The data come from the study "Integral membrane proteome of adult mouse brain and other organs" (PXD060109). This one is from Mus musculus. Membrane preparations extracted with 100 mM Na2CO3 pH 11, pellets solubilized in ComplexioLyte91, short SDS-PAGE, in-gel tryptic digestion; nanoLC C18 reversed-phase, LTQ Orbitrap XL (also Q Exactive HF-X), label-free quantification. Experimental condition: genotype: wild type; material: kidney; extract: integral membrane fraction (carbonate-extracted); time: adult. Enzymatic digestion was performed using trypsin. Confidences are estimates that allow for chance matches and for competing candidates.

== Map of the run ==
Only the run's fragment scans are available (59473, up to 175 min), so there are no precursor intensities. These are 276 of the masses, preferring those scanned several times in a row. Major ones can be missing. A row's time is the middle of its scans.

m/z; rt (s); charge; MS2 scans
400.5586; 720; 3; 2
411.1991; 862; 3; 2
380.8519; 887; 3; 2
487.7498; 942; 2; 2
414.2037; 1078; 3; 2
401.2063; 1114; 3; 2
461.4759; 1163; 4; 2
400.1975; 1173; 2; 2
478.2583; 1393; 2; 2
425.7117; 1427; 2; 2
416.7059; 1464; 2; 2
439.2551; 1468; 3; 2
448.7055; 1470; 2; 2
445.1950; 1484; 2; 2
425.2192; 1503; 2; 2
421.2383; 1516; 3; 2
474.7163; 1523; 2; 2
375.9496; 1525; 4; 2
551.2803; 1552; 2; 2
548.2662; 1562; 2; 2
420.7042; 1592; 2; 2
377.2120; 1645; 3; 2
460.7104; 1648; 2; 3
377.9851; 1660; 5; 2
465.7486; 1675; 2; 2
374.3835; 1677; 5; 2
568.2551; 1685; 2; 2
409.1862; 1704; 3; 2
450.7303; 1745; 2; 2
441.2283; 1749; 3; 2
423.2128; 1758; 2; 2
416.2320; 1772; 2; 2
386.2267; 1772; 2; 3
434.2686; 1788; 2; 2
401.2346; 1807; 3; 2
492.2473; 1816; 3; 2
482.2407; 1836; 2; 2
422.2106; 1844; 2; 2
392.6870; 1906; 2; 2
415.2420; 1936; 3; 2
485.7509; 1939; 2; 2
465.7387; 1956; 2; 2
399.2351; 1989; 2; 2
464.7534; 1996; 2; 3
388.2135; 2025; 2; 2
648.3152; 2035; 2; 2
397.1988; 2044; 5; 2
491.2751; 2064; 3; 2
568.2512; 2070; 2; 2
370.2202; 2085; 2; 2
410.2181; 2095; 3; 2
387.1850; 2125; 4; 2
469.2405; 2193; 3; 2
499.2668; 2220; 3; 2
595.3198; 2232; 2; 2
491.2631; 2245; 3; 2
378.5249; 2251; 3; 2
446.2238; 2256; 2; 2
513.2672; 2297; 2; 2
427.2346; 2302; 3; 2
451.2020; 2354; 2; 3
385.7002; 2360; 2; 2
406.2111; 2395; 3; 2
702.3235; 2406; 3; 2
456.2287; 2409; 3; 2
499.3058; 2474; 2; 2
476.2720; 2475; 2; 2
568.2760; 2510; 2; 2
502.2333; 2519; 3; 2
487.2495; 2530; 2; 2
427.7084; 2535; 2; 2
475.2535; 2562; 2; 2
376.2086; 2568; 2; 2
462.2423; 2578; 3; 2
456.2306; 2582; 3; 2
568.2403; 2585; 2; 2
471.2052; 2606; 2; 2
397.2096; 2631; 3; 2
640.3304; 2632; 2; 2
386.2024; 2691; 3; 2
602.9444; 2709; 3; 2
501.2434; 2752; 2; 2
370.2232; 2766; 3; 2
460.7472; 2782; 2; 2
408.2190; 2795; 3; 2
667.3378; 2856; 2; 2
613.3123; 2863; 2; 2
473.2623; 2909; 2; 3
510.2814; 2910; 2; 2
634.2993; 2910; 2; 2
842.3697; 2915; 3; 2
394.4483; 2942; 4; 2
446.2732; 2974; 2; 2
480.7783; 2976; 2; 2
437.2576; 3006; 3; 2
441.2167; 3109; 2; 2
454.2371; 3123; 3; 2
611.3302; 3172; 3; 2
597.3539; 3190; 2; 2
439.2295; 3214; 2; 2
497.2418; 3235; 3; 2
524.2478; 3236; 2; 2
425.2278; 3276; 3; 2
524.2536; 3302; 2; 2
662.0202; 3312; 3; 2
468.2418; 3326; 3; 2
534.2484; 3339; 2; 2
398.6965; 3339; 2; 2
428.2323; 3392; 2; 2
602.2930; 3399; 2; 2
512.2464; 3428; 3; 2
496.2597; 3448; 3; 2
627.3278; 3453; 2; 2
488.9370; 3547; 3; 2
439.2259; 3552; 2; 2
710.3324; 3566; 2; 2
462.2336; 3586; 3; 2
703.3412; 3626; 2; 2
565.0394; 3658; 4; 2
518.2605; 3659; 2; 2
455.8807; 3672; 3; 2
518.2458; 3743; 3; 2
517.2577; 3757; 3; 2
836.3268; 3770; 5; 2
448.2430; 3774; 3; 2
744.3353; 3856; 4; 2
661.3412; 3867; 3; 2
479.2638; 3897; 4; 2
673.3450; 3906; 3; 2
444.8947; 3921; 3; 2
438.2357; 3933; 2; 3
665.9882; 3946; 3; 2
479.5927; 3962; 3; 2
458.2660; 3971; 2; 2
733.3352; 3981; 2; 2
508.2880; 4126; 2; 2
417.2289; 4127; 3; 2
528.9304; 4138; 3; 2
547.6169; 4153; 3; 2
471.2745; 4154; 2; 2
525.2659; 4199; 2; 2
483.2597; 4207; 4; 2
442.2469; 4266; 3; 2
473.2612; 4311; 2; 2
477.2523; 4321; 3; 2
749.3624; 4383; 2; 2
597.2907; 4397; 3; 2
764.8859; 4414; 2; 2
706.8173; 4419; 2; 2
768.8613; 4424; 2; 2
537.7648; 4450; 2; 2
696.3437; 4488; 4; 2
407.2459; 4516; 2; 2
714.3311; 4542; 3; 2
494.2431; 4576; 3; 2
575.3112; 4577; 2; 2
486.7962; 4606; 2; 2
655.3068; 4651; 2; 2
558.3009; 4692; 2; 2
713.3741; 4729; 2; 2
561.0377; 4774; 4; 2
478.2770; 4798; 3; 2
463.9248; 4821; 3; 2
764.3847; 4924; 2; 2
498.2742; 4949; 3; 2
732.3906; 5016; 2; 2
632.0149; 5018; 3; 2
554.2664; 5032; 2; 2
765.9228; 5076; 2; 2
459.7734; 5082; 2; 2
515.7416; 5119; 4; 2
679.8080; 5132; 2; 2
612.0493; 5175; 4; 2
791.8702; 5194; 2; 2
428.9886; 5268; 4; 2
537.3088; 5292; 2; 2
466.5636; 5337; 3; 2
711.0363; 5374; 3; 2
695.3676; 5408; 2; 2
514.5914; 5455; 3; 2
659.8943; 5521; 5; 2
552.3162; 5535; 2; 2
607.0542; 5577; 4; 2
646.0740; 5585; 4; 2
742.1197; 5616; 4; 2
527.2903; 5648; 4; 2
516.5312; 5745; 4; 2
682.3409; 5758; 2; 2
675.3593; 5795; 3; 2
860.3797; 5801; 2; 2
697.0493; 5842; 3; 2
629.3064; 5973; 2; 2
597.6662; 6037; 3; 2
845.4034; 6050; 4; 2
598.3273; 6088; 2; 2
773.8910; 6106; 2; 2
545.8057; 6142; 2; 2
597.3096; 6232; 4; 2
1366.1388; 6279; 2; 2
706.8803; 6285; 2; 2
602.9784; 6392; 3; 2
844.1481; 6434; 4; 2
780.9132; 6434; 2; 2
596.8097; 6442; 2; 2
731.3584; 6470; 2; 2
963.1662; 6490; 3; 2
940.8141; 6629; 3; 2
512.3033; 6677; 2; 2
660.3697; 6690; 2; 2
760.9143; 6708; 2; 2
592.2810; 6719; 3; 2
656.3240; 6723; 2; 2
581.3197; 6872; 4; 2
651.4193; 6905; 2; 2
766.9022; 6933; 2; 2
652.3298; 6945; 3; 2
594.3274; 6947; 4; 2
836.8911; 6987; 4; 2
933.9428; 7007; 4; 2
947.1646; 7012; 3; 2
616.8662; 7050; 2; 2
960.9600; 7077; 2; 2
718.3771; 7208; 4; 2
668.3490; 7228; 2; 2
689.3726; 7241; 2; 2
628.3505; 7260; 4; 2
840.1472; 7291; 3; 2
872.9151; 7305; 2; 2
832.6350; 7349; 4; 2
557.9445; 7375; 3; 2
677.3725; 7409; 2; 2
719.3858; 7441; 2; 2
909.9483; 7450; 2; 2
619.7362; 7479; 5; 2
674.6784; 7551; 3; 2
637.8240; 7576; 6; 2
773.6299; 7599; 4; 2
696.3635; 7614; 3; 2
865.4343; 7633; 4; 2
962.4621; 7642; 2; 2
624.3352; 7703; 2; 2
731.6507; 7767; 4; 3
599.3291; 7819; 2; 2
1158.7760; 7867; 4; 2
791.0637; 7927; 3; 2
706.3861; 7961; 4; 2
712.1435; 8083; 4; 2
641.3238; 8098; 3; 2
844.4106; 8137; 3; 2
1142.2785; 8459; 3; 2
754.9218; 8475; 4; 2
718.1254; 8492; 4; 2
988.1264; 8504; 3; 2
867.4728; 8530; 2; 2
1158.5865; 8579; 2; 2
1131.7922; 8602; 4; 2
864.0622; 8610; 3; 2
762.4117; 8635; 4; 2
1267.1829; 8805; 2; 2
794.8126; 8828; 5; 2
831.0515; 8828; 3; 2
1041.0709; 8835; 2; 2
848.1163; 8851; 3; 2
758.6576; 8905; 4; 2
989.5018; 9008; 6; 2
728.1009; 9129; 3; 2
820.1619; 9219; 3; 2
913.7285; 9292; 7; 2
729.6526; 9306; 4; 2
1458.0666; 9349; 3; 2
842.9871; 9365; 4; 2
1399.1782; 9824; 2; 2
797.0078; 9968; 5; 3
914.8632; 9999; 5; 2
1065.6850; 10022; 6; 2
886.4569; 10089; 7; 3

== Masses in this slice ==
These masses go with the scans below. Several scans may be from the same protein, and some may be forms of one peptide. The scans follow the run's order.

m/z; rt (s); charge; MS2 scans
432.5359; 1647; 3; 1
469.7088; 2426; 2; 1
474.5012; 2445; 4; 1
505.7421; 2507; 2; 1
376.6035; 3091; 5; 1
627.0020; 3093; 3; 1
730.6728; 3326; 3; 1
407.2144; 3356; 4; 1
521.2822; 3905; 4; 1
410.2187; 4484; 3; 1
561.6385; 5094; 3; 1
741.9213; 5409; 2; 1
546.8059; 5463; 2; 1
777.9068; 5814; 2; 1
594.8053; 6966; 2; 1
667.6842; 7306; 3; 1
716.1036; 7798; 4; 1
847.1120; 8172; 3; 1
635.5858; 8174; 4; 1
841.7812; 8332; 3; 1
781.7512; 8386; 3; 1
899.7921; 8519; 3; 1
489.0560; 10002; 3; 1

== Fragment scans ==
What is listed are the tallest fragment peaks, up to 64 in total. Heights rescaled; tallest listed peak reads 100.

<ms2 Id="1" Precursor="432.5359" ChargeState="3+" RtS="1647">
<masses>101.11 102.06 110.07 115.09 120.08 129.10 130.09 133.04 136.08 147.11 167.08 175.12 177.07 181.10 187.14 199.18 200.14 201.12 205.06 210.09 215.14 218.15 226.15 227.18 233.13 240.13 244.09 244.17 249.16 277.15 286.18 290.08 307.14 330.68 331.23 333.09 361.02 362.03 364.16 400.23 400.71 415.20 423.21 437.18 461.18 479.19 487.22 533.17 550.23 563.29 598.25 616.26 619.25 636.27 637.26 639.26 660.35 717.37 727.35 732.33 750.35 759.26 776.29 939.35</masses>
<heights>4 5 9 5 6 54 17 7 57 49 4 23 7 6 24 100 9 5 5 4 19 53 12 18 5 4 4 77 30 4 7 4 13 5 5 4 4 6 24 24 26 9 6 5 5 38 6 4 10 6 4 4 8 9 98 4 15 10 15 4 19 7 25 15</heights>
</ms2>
Identified fragments:
immonium K	101.11
immonium E	102.06
y1-H2O	129.10
y1-NH3	130.09
immonium C(cam)	133.04
immonium Y	136.08
y1	147.11
y2-H2O	226.15
y2	244.17
a2	249.16
b2	277.15
b3	437.18
internal NEKD	487.22
internal C(+57.02)ENE	533.17
Call: LYC(+57.02)ENEKDPK
Probability: 90%
Other possibilities: none
Protein: Isoleucine--tRNA ligase, mitochondrial (Iars2, Q8BIJ6)
Looks chimeric with: M(+15.99)GPYPQR, 2+, precursor 432.71. Ions: y1 175.12, b2 205.06, y3 400.23, y4 563.29, y5 660.35, y6 717.37

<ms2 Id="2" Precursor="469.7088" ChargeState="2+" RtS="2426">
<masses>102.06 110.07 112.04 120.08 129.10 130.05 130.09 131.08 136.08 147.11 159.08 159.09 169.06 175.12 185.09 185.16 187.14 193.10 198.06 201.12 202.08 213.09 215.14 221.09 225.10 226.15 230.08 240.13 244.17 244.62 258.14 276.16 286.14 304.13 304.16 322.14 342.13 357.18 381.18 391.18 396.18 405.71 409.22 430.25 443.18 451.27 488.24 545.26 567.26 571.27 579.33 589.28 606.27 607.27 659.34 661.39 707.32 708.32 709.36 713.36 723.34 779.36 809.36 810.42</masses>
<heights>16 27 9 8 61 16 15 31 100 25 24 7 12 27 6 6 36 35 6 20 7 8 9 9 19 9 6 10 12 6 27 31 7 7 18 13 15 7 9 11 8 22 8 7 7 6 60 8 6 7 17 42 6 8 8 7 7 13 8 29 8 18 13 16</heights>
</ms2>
Identified fragments:
a1	102.06
y1-H2O	129.10
b1	130.05
y1-NH3	130.09
immonium Y	136.08
y1	147.11
a2	159.08
b2-H2O	169.06
internal PD-CO	185.09
internal GY-CO	193.10
internal PD	213.09
internal GY	221.09
y4++	244.62
y2-H2O	258.14
y2	276.16
y5-H2O++	286.14
a3	322.14
internal PDE	342.13
y3	391.18
y7-H2O++	396.18
internal TPDE	443.18
y4	488.24
y5-H2O	571.27
y5	589.28
y7	809.36
Call: (+42.01)-SGYTPDEK
Probability: 99%
Other possibilities: none
Protein: NADH dehydrogenase [ubiquinone] 1 beta subcomplex subunit 6 (Ndufb6, Q3UIU2)

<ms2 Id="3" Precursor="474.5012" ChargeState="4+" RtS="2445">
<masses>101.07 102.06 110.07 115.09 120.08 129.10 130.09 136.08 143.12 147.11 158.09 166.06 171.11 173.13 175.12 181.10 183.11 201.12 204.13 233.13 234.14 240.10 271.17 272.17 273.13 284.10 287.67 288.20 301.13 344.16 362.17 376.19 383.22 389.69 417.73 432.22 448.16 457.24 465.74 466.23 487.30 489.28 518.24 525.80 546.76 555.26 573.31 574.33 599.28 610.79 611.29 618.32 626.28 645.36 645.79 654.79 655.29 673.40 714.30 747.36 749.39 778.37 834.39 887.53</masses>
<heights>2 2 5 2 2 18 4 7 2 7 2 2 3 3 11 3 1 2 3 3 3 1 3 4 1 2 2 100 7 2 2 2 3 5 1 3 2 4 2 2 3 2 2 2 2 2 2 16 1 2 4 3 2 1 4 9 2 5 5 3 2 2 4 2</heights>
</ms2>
Identified fragments:
immonium H	110.07
immonium Y	136.08
y1-NH3	158.09
y1	175.12
y2	272.17
a2	273.13
y5++	287.67
b2	301.13
internal PYT-H2O	344.16
internal PYT	362.17
y10+++	383.22
b3	448.16
y4	487.30
y9++	525.80
b9++	555.26
y5	574.33
y6	673.40
y8	887.53
Call: YHM(+15.99)ATKPYTIVSSKPR
Probability: 99%
Other possibilities: none
Protein: NADH dehydrogenase [ubiquinone] 1 beta subcomplex subunit 6 (Ndufb6, Q3UIU2)

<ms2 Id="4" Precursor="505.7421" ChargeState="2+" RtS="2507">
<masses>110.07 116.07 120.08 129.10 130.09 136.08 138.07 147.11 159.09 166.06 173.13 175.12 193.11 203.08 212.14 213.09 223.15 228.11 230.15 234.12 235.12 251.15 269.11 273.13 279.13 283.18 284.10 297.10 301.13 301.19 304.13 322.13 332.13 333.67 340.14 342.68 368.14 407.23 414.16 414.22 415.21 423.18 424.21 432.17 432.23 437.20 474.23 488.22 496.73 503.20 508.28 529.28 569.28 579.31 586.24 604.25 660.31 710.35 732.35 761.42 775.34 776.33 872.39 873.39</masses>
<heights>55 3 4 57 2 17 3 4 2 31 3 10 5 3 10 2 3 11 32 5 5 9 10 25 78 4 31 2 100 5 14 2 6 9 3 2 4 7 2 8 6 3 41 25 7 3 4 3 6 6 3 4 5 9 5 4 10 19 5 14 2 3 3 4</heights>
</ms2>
Identified fragments:
immonium H	110.07
immonium Y	136.08
internal MA	203.08
internal TK-H2O	212.14
internal TK	230.15
internal HM	269.11
a2	273.13
y2	279.13
b2	301.13
internal MAT	304.13
internal HMA	340.14
y3	407.23
b3-H2O	414.16
b7++	415.21
y7++	424.21
b3	432.17
internal MATK	432.23
b4	503.20
y4	508.28
y5	579.31
b5-H2O	586.24
b5	604.25
y6	710.35
b6	732.35
Call: YHMATKPY
Probability: 99%
Other possibilities: none
Protein: NADH dehydrogenase [ubiquinone] 1 beta subcomplex subunit 6 (Ndufb6, Q3UIU2)

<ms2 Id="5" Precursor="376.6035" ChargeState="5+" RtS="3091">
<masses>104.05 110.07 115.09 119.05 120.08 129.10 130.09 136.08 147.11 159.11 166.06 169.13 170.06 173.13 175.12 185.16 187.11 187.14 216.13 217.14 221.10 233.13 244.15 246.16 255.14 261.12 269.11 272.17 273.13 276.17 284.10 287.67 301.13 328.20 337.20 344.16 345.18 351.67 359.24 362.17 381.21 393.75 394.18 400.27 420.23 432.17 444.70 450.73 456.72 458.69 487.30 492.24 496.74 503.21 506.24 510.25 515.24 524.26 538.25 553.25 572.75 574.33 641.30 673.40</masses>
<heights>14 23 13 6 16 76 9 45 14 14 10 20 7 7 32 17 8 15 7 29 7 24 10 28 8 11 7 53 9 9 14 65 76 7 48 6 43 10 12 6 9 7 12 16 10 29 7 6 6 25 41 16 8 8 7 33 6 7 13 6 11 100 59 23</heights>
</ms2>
Relative to scan 3, this peptide measures about 15.99 Da lighter. Shared peaks include that scan's b2, y1, y2, y4, y5, y5++ and y6. Moved by the same mass: scan 3's b3 to 432.17.
Identified fragments:
immonium M	104.05
immonium H	110.07
immonium Y	136.08
internal VS-CO	159.11
y1	175.12
internal VS	187.11
internal SK	216.13
internal PY-CO	233.13
y4++	244.15
y2-NH3	255.14
internal PY	261.12
internal HM	269.11
y2	272.17
a2	273.13
y5++	287.67
b2	301.13
y6-H2O++	328.20
y6++	337.20
internal PYT-H2O	344.16
internal PYT	362.17
y7++	393.75
y3	400.27
b3	432.17
y4	487.30
b8++	496.74
b4	503.21
b9-H2O++	538.25
y5	574.33
y6	673.40
Call: YHMATKPYTIVSSKPR
Probability: 99%
Other possibilities: none
Protein: NADH dehydrogenase [ubiquinone] 1 beta subcomplex subunit 6 (Ndufb6, Q3UIU2)

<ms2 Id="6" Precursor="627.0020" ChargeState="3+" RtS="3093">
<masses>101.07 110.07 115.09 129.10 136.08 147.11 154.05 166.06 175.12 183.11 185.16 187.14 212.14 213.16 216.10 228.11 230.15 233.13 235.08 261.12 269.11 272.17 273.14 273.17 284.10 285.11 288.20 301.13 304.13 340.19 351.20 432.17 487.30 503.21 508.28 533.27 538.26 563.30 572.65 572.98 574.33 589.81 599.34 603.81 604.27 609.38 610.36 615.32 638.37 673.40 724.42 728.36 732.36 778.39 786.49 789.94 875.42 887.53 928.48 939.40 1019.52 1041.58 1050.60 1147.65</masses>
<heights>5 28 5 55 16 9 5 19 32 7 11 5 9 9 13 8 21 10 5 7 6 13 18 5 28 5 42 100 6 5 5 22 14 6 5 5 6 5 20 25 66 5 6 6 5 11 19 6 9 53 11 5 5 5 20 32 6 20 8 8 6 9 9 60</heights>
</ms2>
Same neutral mass as scan 5, at another charge and at about the same time. Recurring here: that scan's b2, b3, b4, y1, y2, y4, y5 and y6.
Identified fragments:
immonium H	110.07
immonium Y	136.08
y1	175.12
internal IV-CO	185.16
internal TK-H2O	212.14
internal IV	213.16
internal TK	230.15
internal PY-CO	233.13
internal PY	261.12
internal HM	269.11
y2	272.17
a2	273.14
b2	301.13
internal MAT	304.13
b3	432.17
y4	487.30
b4	503.21
b9-H2O++	538.26
y15+++	572.65
y15+++ iso1	572.98
y5	574.33
y11++	638.37
y6	673.40
y13++	724.42
b6	732.36
y7	786.49
y14++	789.94
y8	887.53
y9	1050.60
y10	1147.65
Call: YHMATKPYTIVSSKPR
Probability: 99%
Other possibilities: none
Protein: NADH dehydrogenase [ubiquinone] 1 beta subcomplex subunit 6 (Ndufb6, Q3UIU2)

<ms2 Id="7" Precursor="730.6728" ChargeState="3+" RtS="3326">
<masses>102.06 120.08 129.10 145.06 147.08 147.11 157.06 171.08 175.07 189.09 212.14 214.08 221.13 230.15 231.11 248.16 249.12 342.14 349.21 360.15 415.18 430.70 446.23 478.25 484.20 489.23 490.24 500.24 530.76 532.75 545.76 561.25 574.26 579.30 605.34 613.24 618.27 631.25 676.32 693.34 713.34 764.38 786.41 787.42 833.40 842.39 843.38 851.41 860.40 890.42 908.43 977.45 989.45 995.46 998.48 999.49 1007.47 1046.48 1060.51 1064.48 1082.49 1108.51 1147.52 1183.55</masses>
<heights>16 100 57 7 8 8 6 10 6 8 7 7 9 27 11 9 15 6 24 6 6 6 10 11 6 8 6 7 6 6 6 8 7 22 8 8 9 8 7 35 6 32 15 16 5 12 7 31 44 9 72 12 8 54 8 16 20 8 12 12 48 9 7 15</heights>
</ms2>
Identified fragments: no assignments
Call: not identified

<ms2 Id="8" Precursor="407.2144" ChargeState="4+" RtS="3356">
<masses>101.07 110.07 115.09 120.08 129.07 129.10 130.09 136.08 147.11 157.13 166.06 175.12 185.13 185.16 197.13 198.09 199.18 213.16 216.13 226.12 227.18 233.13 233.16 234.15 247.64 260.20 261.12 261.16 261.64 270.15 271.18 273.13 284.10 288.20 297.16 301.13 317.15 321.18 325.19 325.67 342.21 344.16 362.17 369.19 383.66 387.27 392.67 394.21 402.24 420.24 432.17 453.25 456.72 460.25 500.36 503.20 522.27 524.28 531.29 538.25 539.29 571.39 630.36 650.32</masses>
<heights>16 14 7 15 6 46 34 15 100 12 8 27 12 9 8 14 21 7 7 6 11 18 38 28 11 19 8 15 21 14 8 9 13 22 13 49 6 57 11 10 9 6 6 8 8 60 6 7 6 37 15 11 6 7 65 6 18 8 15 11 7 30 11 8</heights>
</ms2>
Against scan 5, the neutral mass is about 253.15 Da lighter. Shared peaks include scan 5's b2, b3 and b4. Moved by the same mass: scan 5's y3 to 147.11 (y1 here), y4 to 234.15 (y2 here), y5 to 321.18 (y3 here), y6 to 420.24 (y4 here).
Identified fragments:
immonium H	110.07
y1-H2O	129.10
y1-NH3	130.09
immonium Y	136.08
y1	147.11
y2-H2O	216.13
y2	234.15
a2	273.13
b2	301.13
y3	321.18
internal PYT-H2O	344.16
internal PYT	362.17
y4-H2O	402.24
y4	420.24
b3	432.17
b4	503.20
b9-H2O++	538.25
Call: YHMATKPYTIVSSK
Probability: 99%
Other possibilities: none
Protein: NADH dehydrogenase [ubiquinone] 1 beta subcomplex subunit 6 (Ndufb6, Q3UIU2)

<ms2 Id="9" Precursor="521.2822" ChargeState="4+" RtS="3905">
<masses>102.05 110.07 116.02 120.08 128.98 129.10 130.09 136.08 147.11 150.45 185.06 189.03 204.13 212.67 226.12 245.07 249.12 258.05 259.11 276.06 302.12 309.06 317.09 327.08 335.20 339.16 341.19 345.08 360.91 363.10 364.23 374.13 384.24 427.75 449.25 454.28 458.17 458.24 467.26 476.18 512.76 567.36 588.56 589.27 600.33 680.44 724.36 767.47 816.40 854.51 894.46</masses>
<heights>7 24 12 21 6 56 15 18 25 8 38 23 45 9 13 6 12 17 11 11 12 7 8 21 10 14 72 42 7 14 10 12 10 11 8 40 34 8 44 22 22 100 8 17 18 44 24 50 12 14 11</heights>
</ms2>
Identified fragments: no assignments
Call: not identified

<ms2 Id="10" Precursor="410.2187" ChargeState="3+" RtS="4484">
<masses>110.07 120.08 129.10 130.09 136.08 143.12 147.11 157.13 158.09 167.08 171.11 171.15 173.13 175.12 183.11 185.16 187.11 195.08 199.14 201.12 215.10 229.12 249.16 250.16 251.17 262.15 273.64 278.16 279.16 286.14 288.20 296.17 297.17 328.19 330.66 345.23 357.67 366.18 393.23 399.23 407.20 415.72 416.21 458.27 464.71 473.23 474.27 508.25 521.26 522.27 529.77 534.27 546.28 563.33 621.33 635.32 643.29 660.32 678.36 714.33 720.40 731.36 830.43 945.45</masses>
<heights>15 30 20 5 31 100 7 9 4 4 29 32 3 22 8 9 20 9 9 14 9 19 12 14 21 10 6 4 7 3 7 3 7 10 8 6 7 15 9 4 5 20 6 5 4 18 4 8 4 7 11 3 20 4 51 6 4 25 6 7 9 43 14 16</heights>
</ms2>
Identified fragments:
immonium H	110.07
immonium F	120.08
a2	143.12
y1-NH3	158.09
b2	171.11
y1	175.12
internal DV-CO	187.11
internal LD-CO	201.12
internal DV	215.10
internal LD	229.12
y2	262.15
y4++	273.64
internal DVA	286.14
internal VLD	328.19
y5++	330.66
y6-NH3++	357.67
y6++	366.18
y7-NH3++	407.20
y7++	415.72
y8-NH3++	464.71
y8++	473.23
y9-NH3++	521.26
y9++	529.77
y4	546.28
y5-NH3	643.29
y5	660.32
y6-NH3	714.33
y6	731.36
y7	830.43
y8	945.45
Call: AVLDVANHFSR
Probability: 99%
Other possibilities: none
Protein: Peroxisomal membrane protein PEX13 (Pex13, Q9D0K1)

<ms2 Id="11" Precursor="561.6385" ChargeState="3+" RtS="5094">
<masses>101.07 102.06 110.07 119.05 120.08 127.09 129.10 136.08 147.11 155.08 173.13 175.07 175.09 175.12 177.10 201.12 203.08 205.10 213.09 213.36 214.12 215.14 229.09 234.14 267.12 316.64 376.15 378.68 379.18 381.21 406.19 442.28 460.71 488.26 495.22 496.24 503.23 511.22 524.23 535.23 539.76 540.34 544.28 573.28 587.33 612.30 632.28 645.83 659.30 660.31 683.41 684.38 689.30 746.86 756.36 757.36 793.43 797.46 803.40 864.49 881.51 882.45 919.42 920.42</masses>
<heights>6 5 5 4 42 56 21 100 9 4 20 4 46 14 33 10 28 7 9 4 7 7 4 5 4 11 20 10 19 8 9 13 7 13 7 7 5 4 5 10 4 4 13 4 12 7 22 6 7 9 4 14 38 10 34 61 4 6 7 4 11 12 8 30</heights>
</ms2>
Identified fragments:
immonium Q	101.07
immonium E	102.06
y1	175.12
y5++	316.64
y3	406.19
y4	535.23
b5	540.34
y5	632.28
y6	689.30
b8-NH3	864.49
b8	881.51
Call: KLGLQLNNLGPEAC(+57.02)R
Probability: 90%
Other possibilities: none
Protein: NLR family member X1 (Nlrx1, Q3TL44)
Looks chimeric with: AMYPDYFSK, 2+, precursor 561.25. Ions: y1 147.11, b2 203.08, y2 234.14, y3 381.21, y4 544.28, y5 659.30, y6 756.36, y7 919.42

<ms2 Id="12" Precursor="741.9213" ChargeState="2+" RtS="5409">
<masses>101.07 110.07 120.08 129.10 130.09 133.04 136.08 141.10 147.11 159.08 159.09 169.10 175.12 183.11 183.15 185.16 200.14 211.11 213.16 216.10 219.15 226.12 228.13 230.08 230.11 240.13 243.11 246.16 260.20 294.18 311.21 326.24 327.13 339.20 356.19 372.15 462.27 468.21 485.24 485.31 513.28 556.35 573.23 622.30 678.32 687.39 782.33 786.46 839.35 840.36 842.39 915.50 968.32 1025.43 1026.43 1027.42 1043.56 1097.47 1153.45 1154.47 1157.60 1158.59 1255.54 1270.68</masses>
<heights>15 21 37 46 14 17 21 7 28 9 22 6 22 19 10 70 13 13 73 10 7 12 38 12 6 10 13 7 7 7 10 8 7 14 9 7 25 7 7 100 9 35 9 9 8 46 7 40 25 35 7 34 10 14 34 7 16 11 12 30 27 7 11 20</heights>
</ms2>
Identified fragments:
immonium Q	101.07
y1-H2O	129.10
y1-NH3	130.09
internal AP-CO	141.10
y1	147.11
internal AP	169.10
a2	185.16
b2	213.16
internal APG	226.12
internal NQ	243.11
y2	260.20
b3	326.24
internal PGAI	339.20
internal LNQ	356.19
internal NQE	372.15
internal LNQE	485.24
y5	485.31
y10-H2O++	513.28
y6	556.35
y7	687.39
y8	786.46
y9	915.50
y10	1043.56
y11	1157.60
y12	1270.68
Call: IVLNQEVMAPGAIK
Probability: 99%
Other possibilities: none
Protein: Cholesterol side-chain cleavage enzyme, mitochondrial (Cyp11a1, Q9QZ82)
Looks chimeric with: LNTGAWGC(+57.02)C(+57.02)PFAK, 2+, precursor 741.34. Ions: b2 228.13, y4 462.27, y5 622.30, y6 782.33, y7 839.35, y8 1025.43

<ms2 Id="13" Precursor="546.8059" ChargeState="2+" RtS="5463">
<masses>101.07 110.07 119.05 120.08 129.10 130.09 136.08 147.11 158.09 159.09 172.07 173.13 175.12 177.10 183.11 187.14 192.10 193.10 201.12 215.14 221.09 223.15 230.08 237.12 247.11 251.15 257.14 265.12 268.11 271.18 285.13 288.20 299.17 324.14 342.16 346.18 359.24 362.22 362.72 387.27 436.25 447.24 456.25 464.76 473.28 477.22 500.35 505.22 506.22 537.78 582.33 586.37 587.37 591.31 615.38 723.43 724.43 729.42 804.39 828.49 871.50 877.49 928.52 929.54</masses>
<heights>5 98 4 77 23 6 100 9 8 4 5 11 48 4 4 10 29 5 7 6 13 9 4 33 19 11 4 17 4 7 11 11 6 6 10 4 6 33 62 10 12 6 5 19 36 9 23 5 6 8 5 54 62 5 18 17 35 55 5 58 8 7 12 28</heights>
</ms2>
Identified fragments:
immonium Y	136.08
y1-NH3	158.09
y1	175.12
a2	237.12
b2-H2O	247.11
b2	265.12
y2-NH3	271.18
y2	288.20
b3-H2O	346.18
y3	387.27
y4	500.35
y5	615.38
y6	729.42
y7	828.49
y8	929.54
Call: YTVNDLVLR
Probability: 99%
Other possibilities: none
Protein: Cholesterol side-chain cleavage enzyme, mitochondrial (Cyp11a1, Q9QZ82)

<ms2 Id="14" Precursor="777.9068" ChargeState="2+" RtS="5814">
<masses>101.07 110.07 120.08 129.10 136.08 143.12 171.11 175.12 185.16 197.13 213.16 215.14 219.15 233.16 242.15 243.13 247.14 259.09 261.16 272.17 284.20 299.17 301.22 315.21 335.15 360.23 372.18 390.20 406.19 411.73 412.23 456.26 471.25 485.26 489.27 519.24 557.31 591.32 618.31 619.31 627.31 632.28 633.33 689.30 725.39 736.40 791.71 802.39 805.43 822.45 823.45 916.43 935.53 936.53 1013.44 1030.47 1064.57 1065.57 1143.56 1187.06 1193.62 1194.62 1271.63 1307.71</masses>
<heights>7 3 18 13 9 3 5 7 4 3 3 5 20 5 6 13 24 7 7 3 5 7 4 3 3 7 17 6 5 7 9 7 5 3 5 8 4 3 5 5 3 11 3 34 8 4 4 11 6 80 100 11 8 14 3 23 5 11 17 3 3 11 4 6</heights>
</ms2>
Relative to scan 11, the neutral mass is about 128.09 Da lighter. The peaks in common include that scan's y1, y3, y5 and y6.
Identified fragments:
immonium Q	101.07
a2	143.12
b2	171.11
y1	175.12
b3	284.20
internal GLQ	299.17
y2	335.15
y3	406.19
y11-H2O++	627.31
y5	632.28
y6	689.30
b7-NH3	736.40
y7	802.39
y8	916.43
y9-NH3	1013.44
y9	1030.47
y10	1143.56
Call: LGLQLNNLGPEAC(+57.02)R
Probability: 99%
Other possibilities: none
Protein: NLR family member X1 (Nlrx1, Q3TL44)
Looks chimeric with: VFLEELPPATPSPR, 2+, precursor 776.92. Ions: b2 247.14, y2 272.17, b3 360.23, y4 456.26, b4 489.27, b5 618.31, y7 725.39, y8 822.45, y9 935.53, y10 1064.57, y11 1193.62

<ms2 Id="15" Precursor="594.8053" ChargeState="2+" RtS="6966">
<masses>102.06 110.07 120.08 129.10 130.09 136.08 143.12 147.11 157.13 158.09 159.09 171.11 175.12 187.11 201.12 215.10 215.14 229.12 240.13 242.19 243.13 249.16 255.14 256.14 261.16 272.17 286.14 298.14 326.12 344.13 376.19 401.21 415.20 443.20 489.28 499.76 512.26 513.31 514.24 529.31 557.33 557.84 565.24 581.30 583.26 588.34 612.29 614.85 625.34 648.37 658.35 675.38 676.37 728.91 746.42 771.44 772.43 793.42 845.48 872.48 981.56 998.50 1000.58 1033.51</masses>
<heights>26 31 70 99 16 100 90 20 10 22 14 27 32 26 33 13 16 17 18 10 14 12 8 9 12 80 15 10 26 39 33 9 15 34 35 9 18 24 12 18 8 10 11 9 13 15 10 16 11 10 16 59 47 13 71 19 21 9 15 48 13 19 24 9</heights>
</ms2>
Identified fragments:
y1-NH3	158.09
y1	175.12
b3-H2O	326.12
b3	344.13
y4	376.19
b4	443.20
y5	489.28
b5	514.24
b6-H2O	583.26
y7-NH3	658.35
y7	675.38
y8	746.42
y9	845.48
Call: C(+39.99)TVVASVLGSGR
Probability: 70%
Other possibilities: none
Protein: NLR family member X1 (Nlrx1, Q3TL44), if the peptide is right

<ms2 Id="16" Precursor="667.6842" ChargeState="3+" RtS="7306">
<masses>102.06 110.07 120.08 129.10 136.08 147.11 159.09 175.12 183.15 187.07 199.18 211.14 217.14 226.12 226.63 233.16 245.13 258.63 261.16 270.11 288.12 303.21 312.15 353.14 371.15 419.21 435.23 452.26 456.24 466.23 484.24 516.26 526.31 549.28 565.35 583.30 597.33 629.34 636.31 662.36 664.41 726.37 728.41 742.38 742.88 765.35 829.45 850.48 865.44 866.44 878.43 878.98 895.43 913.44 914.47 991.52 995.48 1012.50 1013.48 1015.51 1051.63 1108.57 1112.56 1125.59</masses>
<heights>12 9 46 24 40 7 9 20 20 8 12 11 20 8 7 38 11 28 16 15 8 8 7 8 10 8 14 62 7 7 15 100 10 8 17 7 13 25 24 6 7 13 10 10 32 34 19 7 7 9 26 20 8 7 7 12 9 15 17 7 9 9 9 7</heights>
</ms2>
Identified fragments:
immonium E	102.06
immonium F	120.08
y1	175.12
y4-CH4SO++	226.63
a2	233.16
y4++	258.63
b2	261.16
internal PGD	270.11
internal ETG	288.12
internal PGDT	371.15
y3	419.21
y4-CH4SO	452.26
internal PGDTI	484.24
y4	516.26
y5-CH4SO	565.35
internal PGDTIL	597.33
y5	629.34
y6-CH4SO	664.41
y6	728.41
y8-CH4SO	850.48
y8	914.47
Call: IFPGDTILETGEVIPPM(+15.99)R
Probability: 90%
Other possibilities: none
Protein: NADH dehydrogenase [ubiquinone] 1 beta subcomplex subunit 6 (Ndufb6, Q3UIU2)
Looks chimeric with: KDPELWGSVLLESNPYR, 3+, precursor 668.35. Ions: y3 435.23, y4 549.28, b5 583.30, y5 636.31, y6 765.35, y7 878.43, b8 913.44, y8 991.52, b9 1012.50, b10 1125.59

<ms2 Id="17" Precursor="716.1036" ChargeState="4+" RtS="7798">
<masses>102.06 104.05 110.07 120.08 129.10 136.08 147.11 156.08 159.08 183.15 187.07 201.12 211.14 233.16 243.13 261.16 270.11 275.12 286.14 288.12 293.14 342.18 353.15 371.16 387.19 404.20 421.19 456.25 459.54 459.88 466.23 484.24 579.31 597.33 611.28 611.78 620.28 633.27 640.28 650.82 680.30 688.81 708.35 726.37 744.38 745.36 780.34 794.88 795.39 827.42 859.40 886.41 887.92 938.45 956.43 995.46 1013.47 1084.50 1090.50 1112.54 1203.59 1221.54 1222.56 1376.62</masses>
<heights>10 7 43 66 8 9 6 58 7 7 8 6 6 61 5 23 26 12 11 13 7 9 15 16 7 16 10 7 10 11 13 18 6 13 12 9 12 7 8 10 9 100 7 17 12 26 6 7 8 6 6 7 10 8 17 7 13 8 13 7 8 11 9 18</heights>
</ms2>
Compared with scan 16, the neutral mass is about 860.35 Da heavier. Recurring here: scan 16's b2. Moved by the same mass, divided by the ion's charge: scan 16's y4 to 1376.62 (y11 here), y4++ to 688.81 (y11++ here).
Identified fragments:
immonium E	102.06
immonium M	104.05
immonium H	110.07
immonium F	120.08
y1	156.08
internal TG	159.08
internal IP-CO	183.15
internal GE	187.07
internal IP	211.14
a2	233.16
internal LE	243.13
b2	261.16
internal PGD	270.11
y2-H2O	275.12
internal GEV	286.14
internal ETG	288.12
y2	293.14
internal PGDT	371.16
internal GDTI	387.19
y3	421.19
y11+++	459.54
y11+++ iso1	459.88
internal PGDTI	484.24
internal PGDTIL	597.33
y5	633.27
y10++	640.28
y11-NH3++	680.30
y11++	688.81
b7-H2O	726.37
b7	744.38
y12++	745.36
y6	780.34
y13++	794.88
y13++ iso1	795.39
y14++	859.40
y15++	887.92
y16++	938.45
y11	1376.62
Call: IFPGDTILETGEVIPPMRDFPDQHH
Probability: 99%
Other possibilities: none
Protein: NADH dehydrogenase [ubiquinone] 1 beta subcomplex subunit 6 (Ndufb6, Q3UIU2)

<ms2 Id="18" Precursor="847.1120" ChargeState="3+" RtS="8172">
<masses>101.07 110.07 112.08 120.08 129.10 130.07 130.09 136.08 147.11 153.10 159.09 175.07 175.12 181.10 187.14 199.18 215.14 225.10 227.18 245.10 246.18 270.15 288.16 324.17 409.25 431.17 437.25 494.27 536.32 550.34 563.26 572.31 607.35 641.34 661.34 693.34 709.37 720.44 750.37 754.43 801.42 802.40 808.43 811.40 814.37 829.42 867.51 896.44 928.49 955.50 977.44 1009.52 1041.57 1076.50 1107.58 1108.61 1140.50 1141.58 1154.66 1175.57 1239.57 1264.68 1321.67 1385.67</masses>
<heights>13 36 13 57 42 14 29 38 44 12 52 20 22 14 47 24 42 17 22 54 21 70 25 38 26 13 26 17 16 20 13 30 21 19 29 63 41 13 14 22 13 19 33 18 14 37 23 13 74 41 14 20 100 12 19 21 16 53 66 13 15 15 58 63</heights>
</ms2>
Identified fragments:
immonium H	110.07
immonium F	120.08
y1-H2O	129.10
y1-NH3	130.09
immonium Y	136.08
y1	147.11
immonium W	159.09
b2	175.07
internal LI-CO	199.18
internal SH	225.10
internal LI	227.18
internal PM(+15.99)	245.10
y2	246.18
b3-H2O	270.15
b3	288.16
internal VSH	324.17
y3	409.25
internal PM(+15.99)W	431.17
internal SHVL	437.25
internal VHYY	563.26
y4	572.31
y10-CH4SO++	661.34
y10++	693.34
y5	709.37
a8	801.42
y6	808.43
b8-H2O	811.40
internal PM(+15.99)WFVH	814.37
b8	829.42
b9	928.49
y7	955.50
b10	1041.57
y8	1141.58
b11	1154.66
y10-CH4SO	1321.67
y10	1385.67
Call: SSLFAVSHVLIPM(+15.99)WFVHYYVK
Probability: 99%
Other possibilities: none
Protein: NADH dehydrogenase [ubiquinone] 1 beta subcomplex subunit 6 (Ndufb6, Q3UIU2)

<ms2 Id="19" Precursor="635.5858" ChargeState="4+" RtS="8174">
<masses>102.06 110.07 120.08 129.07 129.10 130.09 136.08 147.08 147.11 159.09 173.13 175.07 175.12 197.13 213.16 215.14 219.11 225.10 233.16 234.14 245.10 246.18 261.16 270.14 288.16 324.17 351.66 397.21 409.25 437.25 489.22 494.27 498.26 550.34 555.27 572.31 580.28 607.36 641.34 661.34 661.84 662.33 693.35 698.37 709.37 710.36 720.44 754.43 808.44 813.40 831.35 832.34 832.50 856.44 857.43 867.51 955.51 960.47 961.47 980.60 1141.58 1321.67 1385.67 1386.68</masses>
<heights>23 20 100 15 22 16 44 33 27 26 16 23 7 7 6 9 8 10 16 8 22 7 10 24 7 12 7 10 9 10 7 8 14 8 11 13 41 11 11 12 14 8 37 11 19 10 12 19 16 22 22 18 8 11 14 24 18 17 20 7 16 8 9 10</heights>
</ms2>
Same neutral mass as scan 18, at another charge and at about the same time. Recurring here: scan 18's y3, y4, y5, y6, y7, y8, y10 and y10++.
Identified fragments:
immonium H	110.07
immonium F	120.08
y1-H2O	129.10
y1-NH3	130.09
immonium Y	136.08
a2	147.08
y1	147.11
immonium W	159.09
b2	175.07
internal VL	213.16
internal FA	219.11
internal SH	225.10
internal LF-CO	233.16
internal PM(+15.99)	245.10
y2	246.18
internal LF	261.16
b3	288.16
internal VSH	324.17
y3	409.25
internal SHVL	437.25
y4	572.31
y10-CH4SO++	661.34
y10-CH4SO++ iso1	661.84
y10++	693.35
y5	709.37
y6	808.44
b15-H2O++	857.43
y7	955.51
y8	1141.58
y10-CH4SO	1321.67
y10	1385.67
y10 iso1	1386.68
Call: SSLFAVSHVLIPM(+15.99)WFVHYYVK
Probability: 99%
Other possibilities: none
Protein: NADH dehydrogenase [ubiquinone] 1 beta subcomplex subunit 6 (Ndufb6, Q3UIU2)
Looks chimeric with: TPDQIM(+15.99)ELFDSITYSK, 3+, precursor 635.31. Ions: y2 234.14, y3 397.21, y4 498.26, b5 555.27, y6 698.37, y7 813.40, b7 831.35, y8 960.47

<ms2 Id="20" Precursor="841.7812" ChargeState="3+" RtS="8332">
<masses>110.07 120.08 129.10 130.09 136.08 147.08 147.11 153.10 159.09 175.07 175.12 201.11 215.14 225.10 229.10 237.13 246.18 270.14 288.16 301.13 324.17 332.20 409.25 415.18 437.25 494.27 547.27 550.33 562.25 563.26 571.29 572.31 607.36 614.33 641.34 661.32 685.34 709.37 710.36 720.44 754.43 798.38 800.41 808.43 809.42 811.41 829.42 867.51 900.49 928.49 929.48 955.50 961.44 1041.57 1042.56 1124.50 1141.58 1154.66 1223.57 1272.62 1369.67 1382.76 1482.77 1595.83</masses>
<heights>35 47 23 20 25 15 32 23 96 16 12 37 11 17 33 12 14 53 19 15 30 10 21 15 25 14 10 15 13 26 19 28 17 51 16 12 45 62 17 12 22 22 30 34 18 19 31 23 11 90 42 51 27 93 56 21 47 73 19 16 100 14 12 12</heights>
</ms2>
Compared with scan 19, this peptide measures about 15.99 Da lighter. Recurring here: scan 19's y1, y2, y3, y4, y5, y6, y7 and y8. Moved by the same mass, divided by the ion's charge: scan 19's y10 to 1369.67, y10++ to 685.34.
Identified fragments:
immonium H	110.07
immonium F	120.08
y1-H2O	129.10
y1-NH3	130.09
immonium Y	136.08
a2	147.08
y1	147.11
immonium W	159.09
b2	175.07
internal PM-CO	201.11
internal SH	225.10
internal PM	229.10
internal HV	237.13
y2	246.18
b3-H2O	270.14
b3	288.16
internal HY	301.13
internal VSH	324.17
y3	409.25
internal PMW	415.18
internal SHVL	437.25
internal FVHY	547.27
internal PMWF	562.25
internal VHYY	563.26
y8++	571.29
y4	572.31
internal PMWFV	661.32
y10++	685.34
y5	709.37
internal PMWFVH	798.38
y6	808.43
b8-H2O	811.41
b8	829.42
a9	900.49
b9	928.49
y7	955.50
b10	1041.57
y8	1141.58
b11	1154.66
y9	1272.62
y10	1369.67
b13	1382.76
y11	1482.77
y12	1595.83
Call: SSLFAVSHVLIPMWFVHYYVK
Probability: 99%
Other possibilities: none
Protein: NADH dehydrogenase [ubiquinone] 1 beta subcomplex subunit 6 (Ndufb6, Q3UIU2)

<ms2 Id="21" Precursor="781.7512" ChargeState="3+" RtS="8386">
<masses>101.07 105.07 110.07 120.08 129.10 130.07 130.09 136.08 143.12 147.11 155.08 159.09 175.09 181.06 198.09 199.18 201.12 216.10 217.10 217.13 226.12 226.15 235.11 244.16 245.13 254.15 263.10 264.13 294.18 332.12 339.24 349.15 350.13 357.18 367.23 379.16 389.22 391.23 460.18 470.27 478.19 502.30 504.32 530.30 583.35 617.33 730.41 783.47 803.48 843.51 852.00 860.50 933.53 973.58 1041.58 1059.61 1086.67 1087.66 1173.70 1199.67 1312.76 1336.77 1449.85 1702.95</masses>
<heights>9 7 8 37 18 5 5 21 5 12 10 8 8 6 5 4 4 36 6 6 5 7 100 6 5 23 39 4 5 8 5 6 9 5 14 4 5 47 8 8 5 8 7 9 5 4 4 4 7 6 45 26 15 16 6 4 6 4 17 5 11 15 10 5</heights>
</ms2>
Identified fragments:
immonium Q	101.07
immonium F	120.08
y1-H2O	129.10
y1-NH3	130.09
immonium Y	136.08
y1	147.11
internal PG	155.08
internal SQ-H2O	198.09
internal SL	201.12
internal SQ	216.10
internal SQ iso1	217.10
internal PF-CO	217.13
a2	235.11
internal PF	245.13
internal PGV	254.15
b2	263.10
y2	294.18
b3-H2O	332.12
internal KLP	339.24
b3	350.13
internal PGVL	367.23
internal SQY	379.16
y3	391.23
b4-H2O	460.18
b4	478.19
y4	504.32
internal PGVLY	530.30
internal PGVLYS	617.33
y7	803.48
y16++	852.00
y8	860.50
y17++	933.53
y9	973.58
y10	1086.67
y11	1173.70
y12	1336.77
y13	1449.85
Call: DFSQYPGVLYSLLGGNKLPFK
Probability: 99%
Other possibilities: none
Protein: Cholesterol side-chain cleavage enzyme, mitochondrial (Cyp11a1, Q9QZ82)

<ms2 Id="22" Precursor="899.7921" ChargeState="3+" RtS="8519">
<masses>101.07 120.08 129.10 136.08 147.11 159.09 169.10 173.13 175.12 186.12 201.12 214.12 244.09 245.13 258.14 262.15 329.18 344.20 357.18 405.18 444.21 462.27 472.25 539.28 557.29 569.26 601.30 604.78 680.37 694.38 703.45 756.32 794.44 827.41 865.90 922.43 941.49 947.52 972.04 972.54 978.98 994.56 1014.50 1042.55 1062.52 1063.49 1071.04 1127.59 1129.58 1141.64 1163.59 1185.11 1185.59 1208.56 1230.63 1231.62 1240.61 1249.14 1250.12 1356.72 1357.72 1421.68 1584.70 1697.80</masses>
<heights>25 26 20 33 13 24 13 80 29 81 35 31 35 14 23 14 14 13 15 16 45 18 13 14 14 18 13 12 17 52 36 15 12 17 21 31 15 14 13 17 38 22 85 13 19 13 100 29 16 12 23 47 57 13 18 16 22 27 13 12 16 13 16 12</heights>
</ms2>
Identified fragments:
immonium Q	101.07
immonium F	120.08
y1-H2O	129.10
y1	147.11
y2-H2O	258.14
a3	329.18
b3	357.18
internal EFQ	405.18
b4	444.21
b5-H2O	539.28
b5	557.29
y5	601.30
y16++	978.98
y17++	1014.50
y18-NH3++	1062.52
y18++	1071.04
y19++	1127.59
Call: NLESLLATNRDKEFQSHLTSHEK
Probability: 90%
Other possibilities: none
Protein: Centrosomal protein of 135 kDa (Cep135, Q6P5D4)

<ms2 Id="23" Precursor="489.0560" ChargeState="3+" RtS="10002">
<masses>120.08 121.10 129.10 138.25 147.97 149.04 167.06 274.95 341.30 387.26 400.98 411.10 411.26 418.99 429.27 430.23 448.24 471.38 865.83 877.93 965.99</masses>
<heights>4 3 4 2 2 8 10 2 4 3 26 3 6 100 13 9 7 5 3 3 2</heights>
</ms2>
Identified fragments: no assignments
Call: no peptide assigned

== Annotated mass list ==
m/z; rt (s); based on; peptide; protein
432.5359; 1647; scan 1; LYC(+57.02)ENEKDPK; Iars2
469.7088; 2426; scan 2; (+42.01)-SGYTPDEK; Ndufb6
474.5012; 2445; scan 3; YHM(+15.99)ATKPYTIVSSKPR; Ndufb6
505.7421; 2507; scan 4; YHMATKPY; Ndufb6
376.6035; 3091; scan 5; YHMATKPYTIVSSKPR; Ndufb6
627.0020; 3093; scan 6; YHMATKPYTIVSSKPR; Ndufb6
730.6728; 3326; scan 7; unassigned; -
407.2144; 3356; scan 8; YHMATKPYTIVSSK; Ndufb6
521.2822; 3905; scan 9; unassigned; -
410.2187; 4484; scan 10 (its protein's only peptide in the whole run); AVLDVANHFSR; Pex13 (rests on one peptide)
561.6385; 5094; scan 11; KLGLQLNNLGPEAC(+57.02)R; Nlrx1
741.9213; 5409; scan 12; IVLNQEVMAPGAIK; Cyp11a1
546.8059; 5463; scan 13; YTVNDLVLR; Cyp11a1
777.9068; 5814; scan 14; LGLQLNNLGPEAC(+57.02)R; Nlrx1
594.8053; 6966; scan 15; C(+39.99)TVVASVLGSGR (uncertain); Nlrx1, if the peptide is right
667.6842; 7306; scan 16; IFPGDTILETGEVIPPM(+15.99)R; Ndufb6
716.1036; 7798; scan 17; IFPGDTILETGEVIPPMRDFPDQHH; Ndufb6
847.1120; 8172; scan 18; SSLFAVSHVLIPM(+15.99)WFVHYYVK; Ndufb6
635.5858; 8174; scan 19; SSLFAVSHVLIPM(+15.99)WFVHYYVK; Ndufb6
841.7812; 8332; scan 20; SSLFAVSHVLIPMWFVHYYVK; Ndufb6
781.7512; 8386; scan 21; DFSQYPGVLYSLLGGNKLPFK; Cyp11a1
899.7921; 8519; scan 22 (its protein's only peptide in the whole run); NLESLLATNRDKEFQSHLTSHEK; Cep135 (rests on one peptide)
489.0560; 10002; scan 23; unassigned; -

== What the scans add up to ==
- Scans 2, 3, 4, 5, 6, 8, 16, 17, 18, 19 and 20: 7 peptides of NADH dehydrogenase [ubiquinone] 1 beta subcomplex subunit 6 (Ndufb6, Q3UIU2). These scans cover residues 2-9 and 67-128 of its 128 residues.
- Scans 11 and 14: 2 peptides of NLR family member X1 (Nlrx1, Q3TL44). These scans cover residues 754-768 of its 975 residues. Scan 15 may belong here too.
- Scans 12, 13 and 21: 3 peptides of Cholesterol side-chain cleavage enzyme, mitochondrial (Cyp11a1, Q9QZ82). These scans cover residues 149-162, 290-310 and 393-401 of its 526 residues.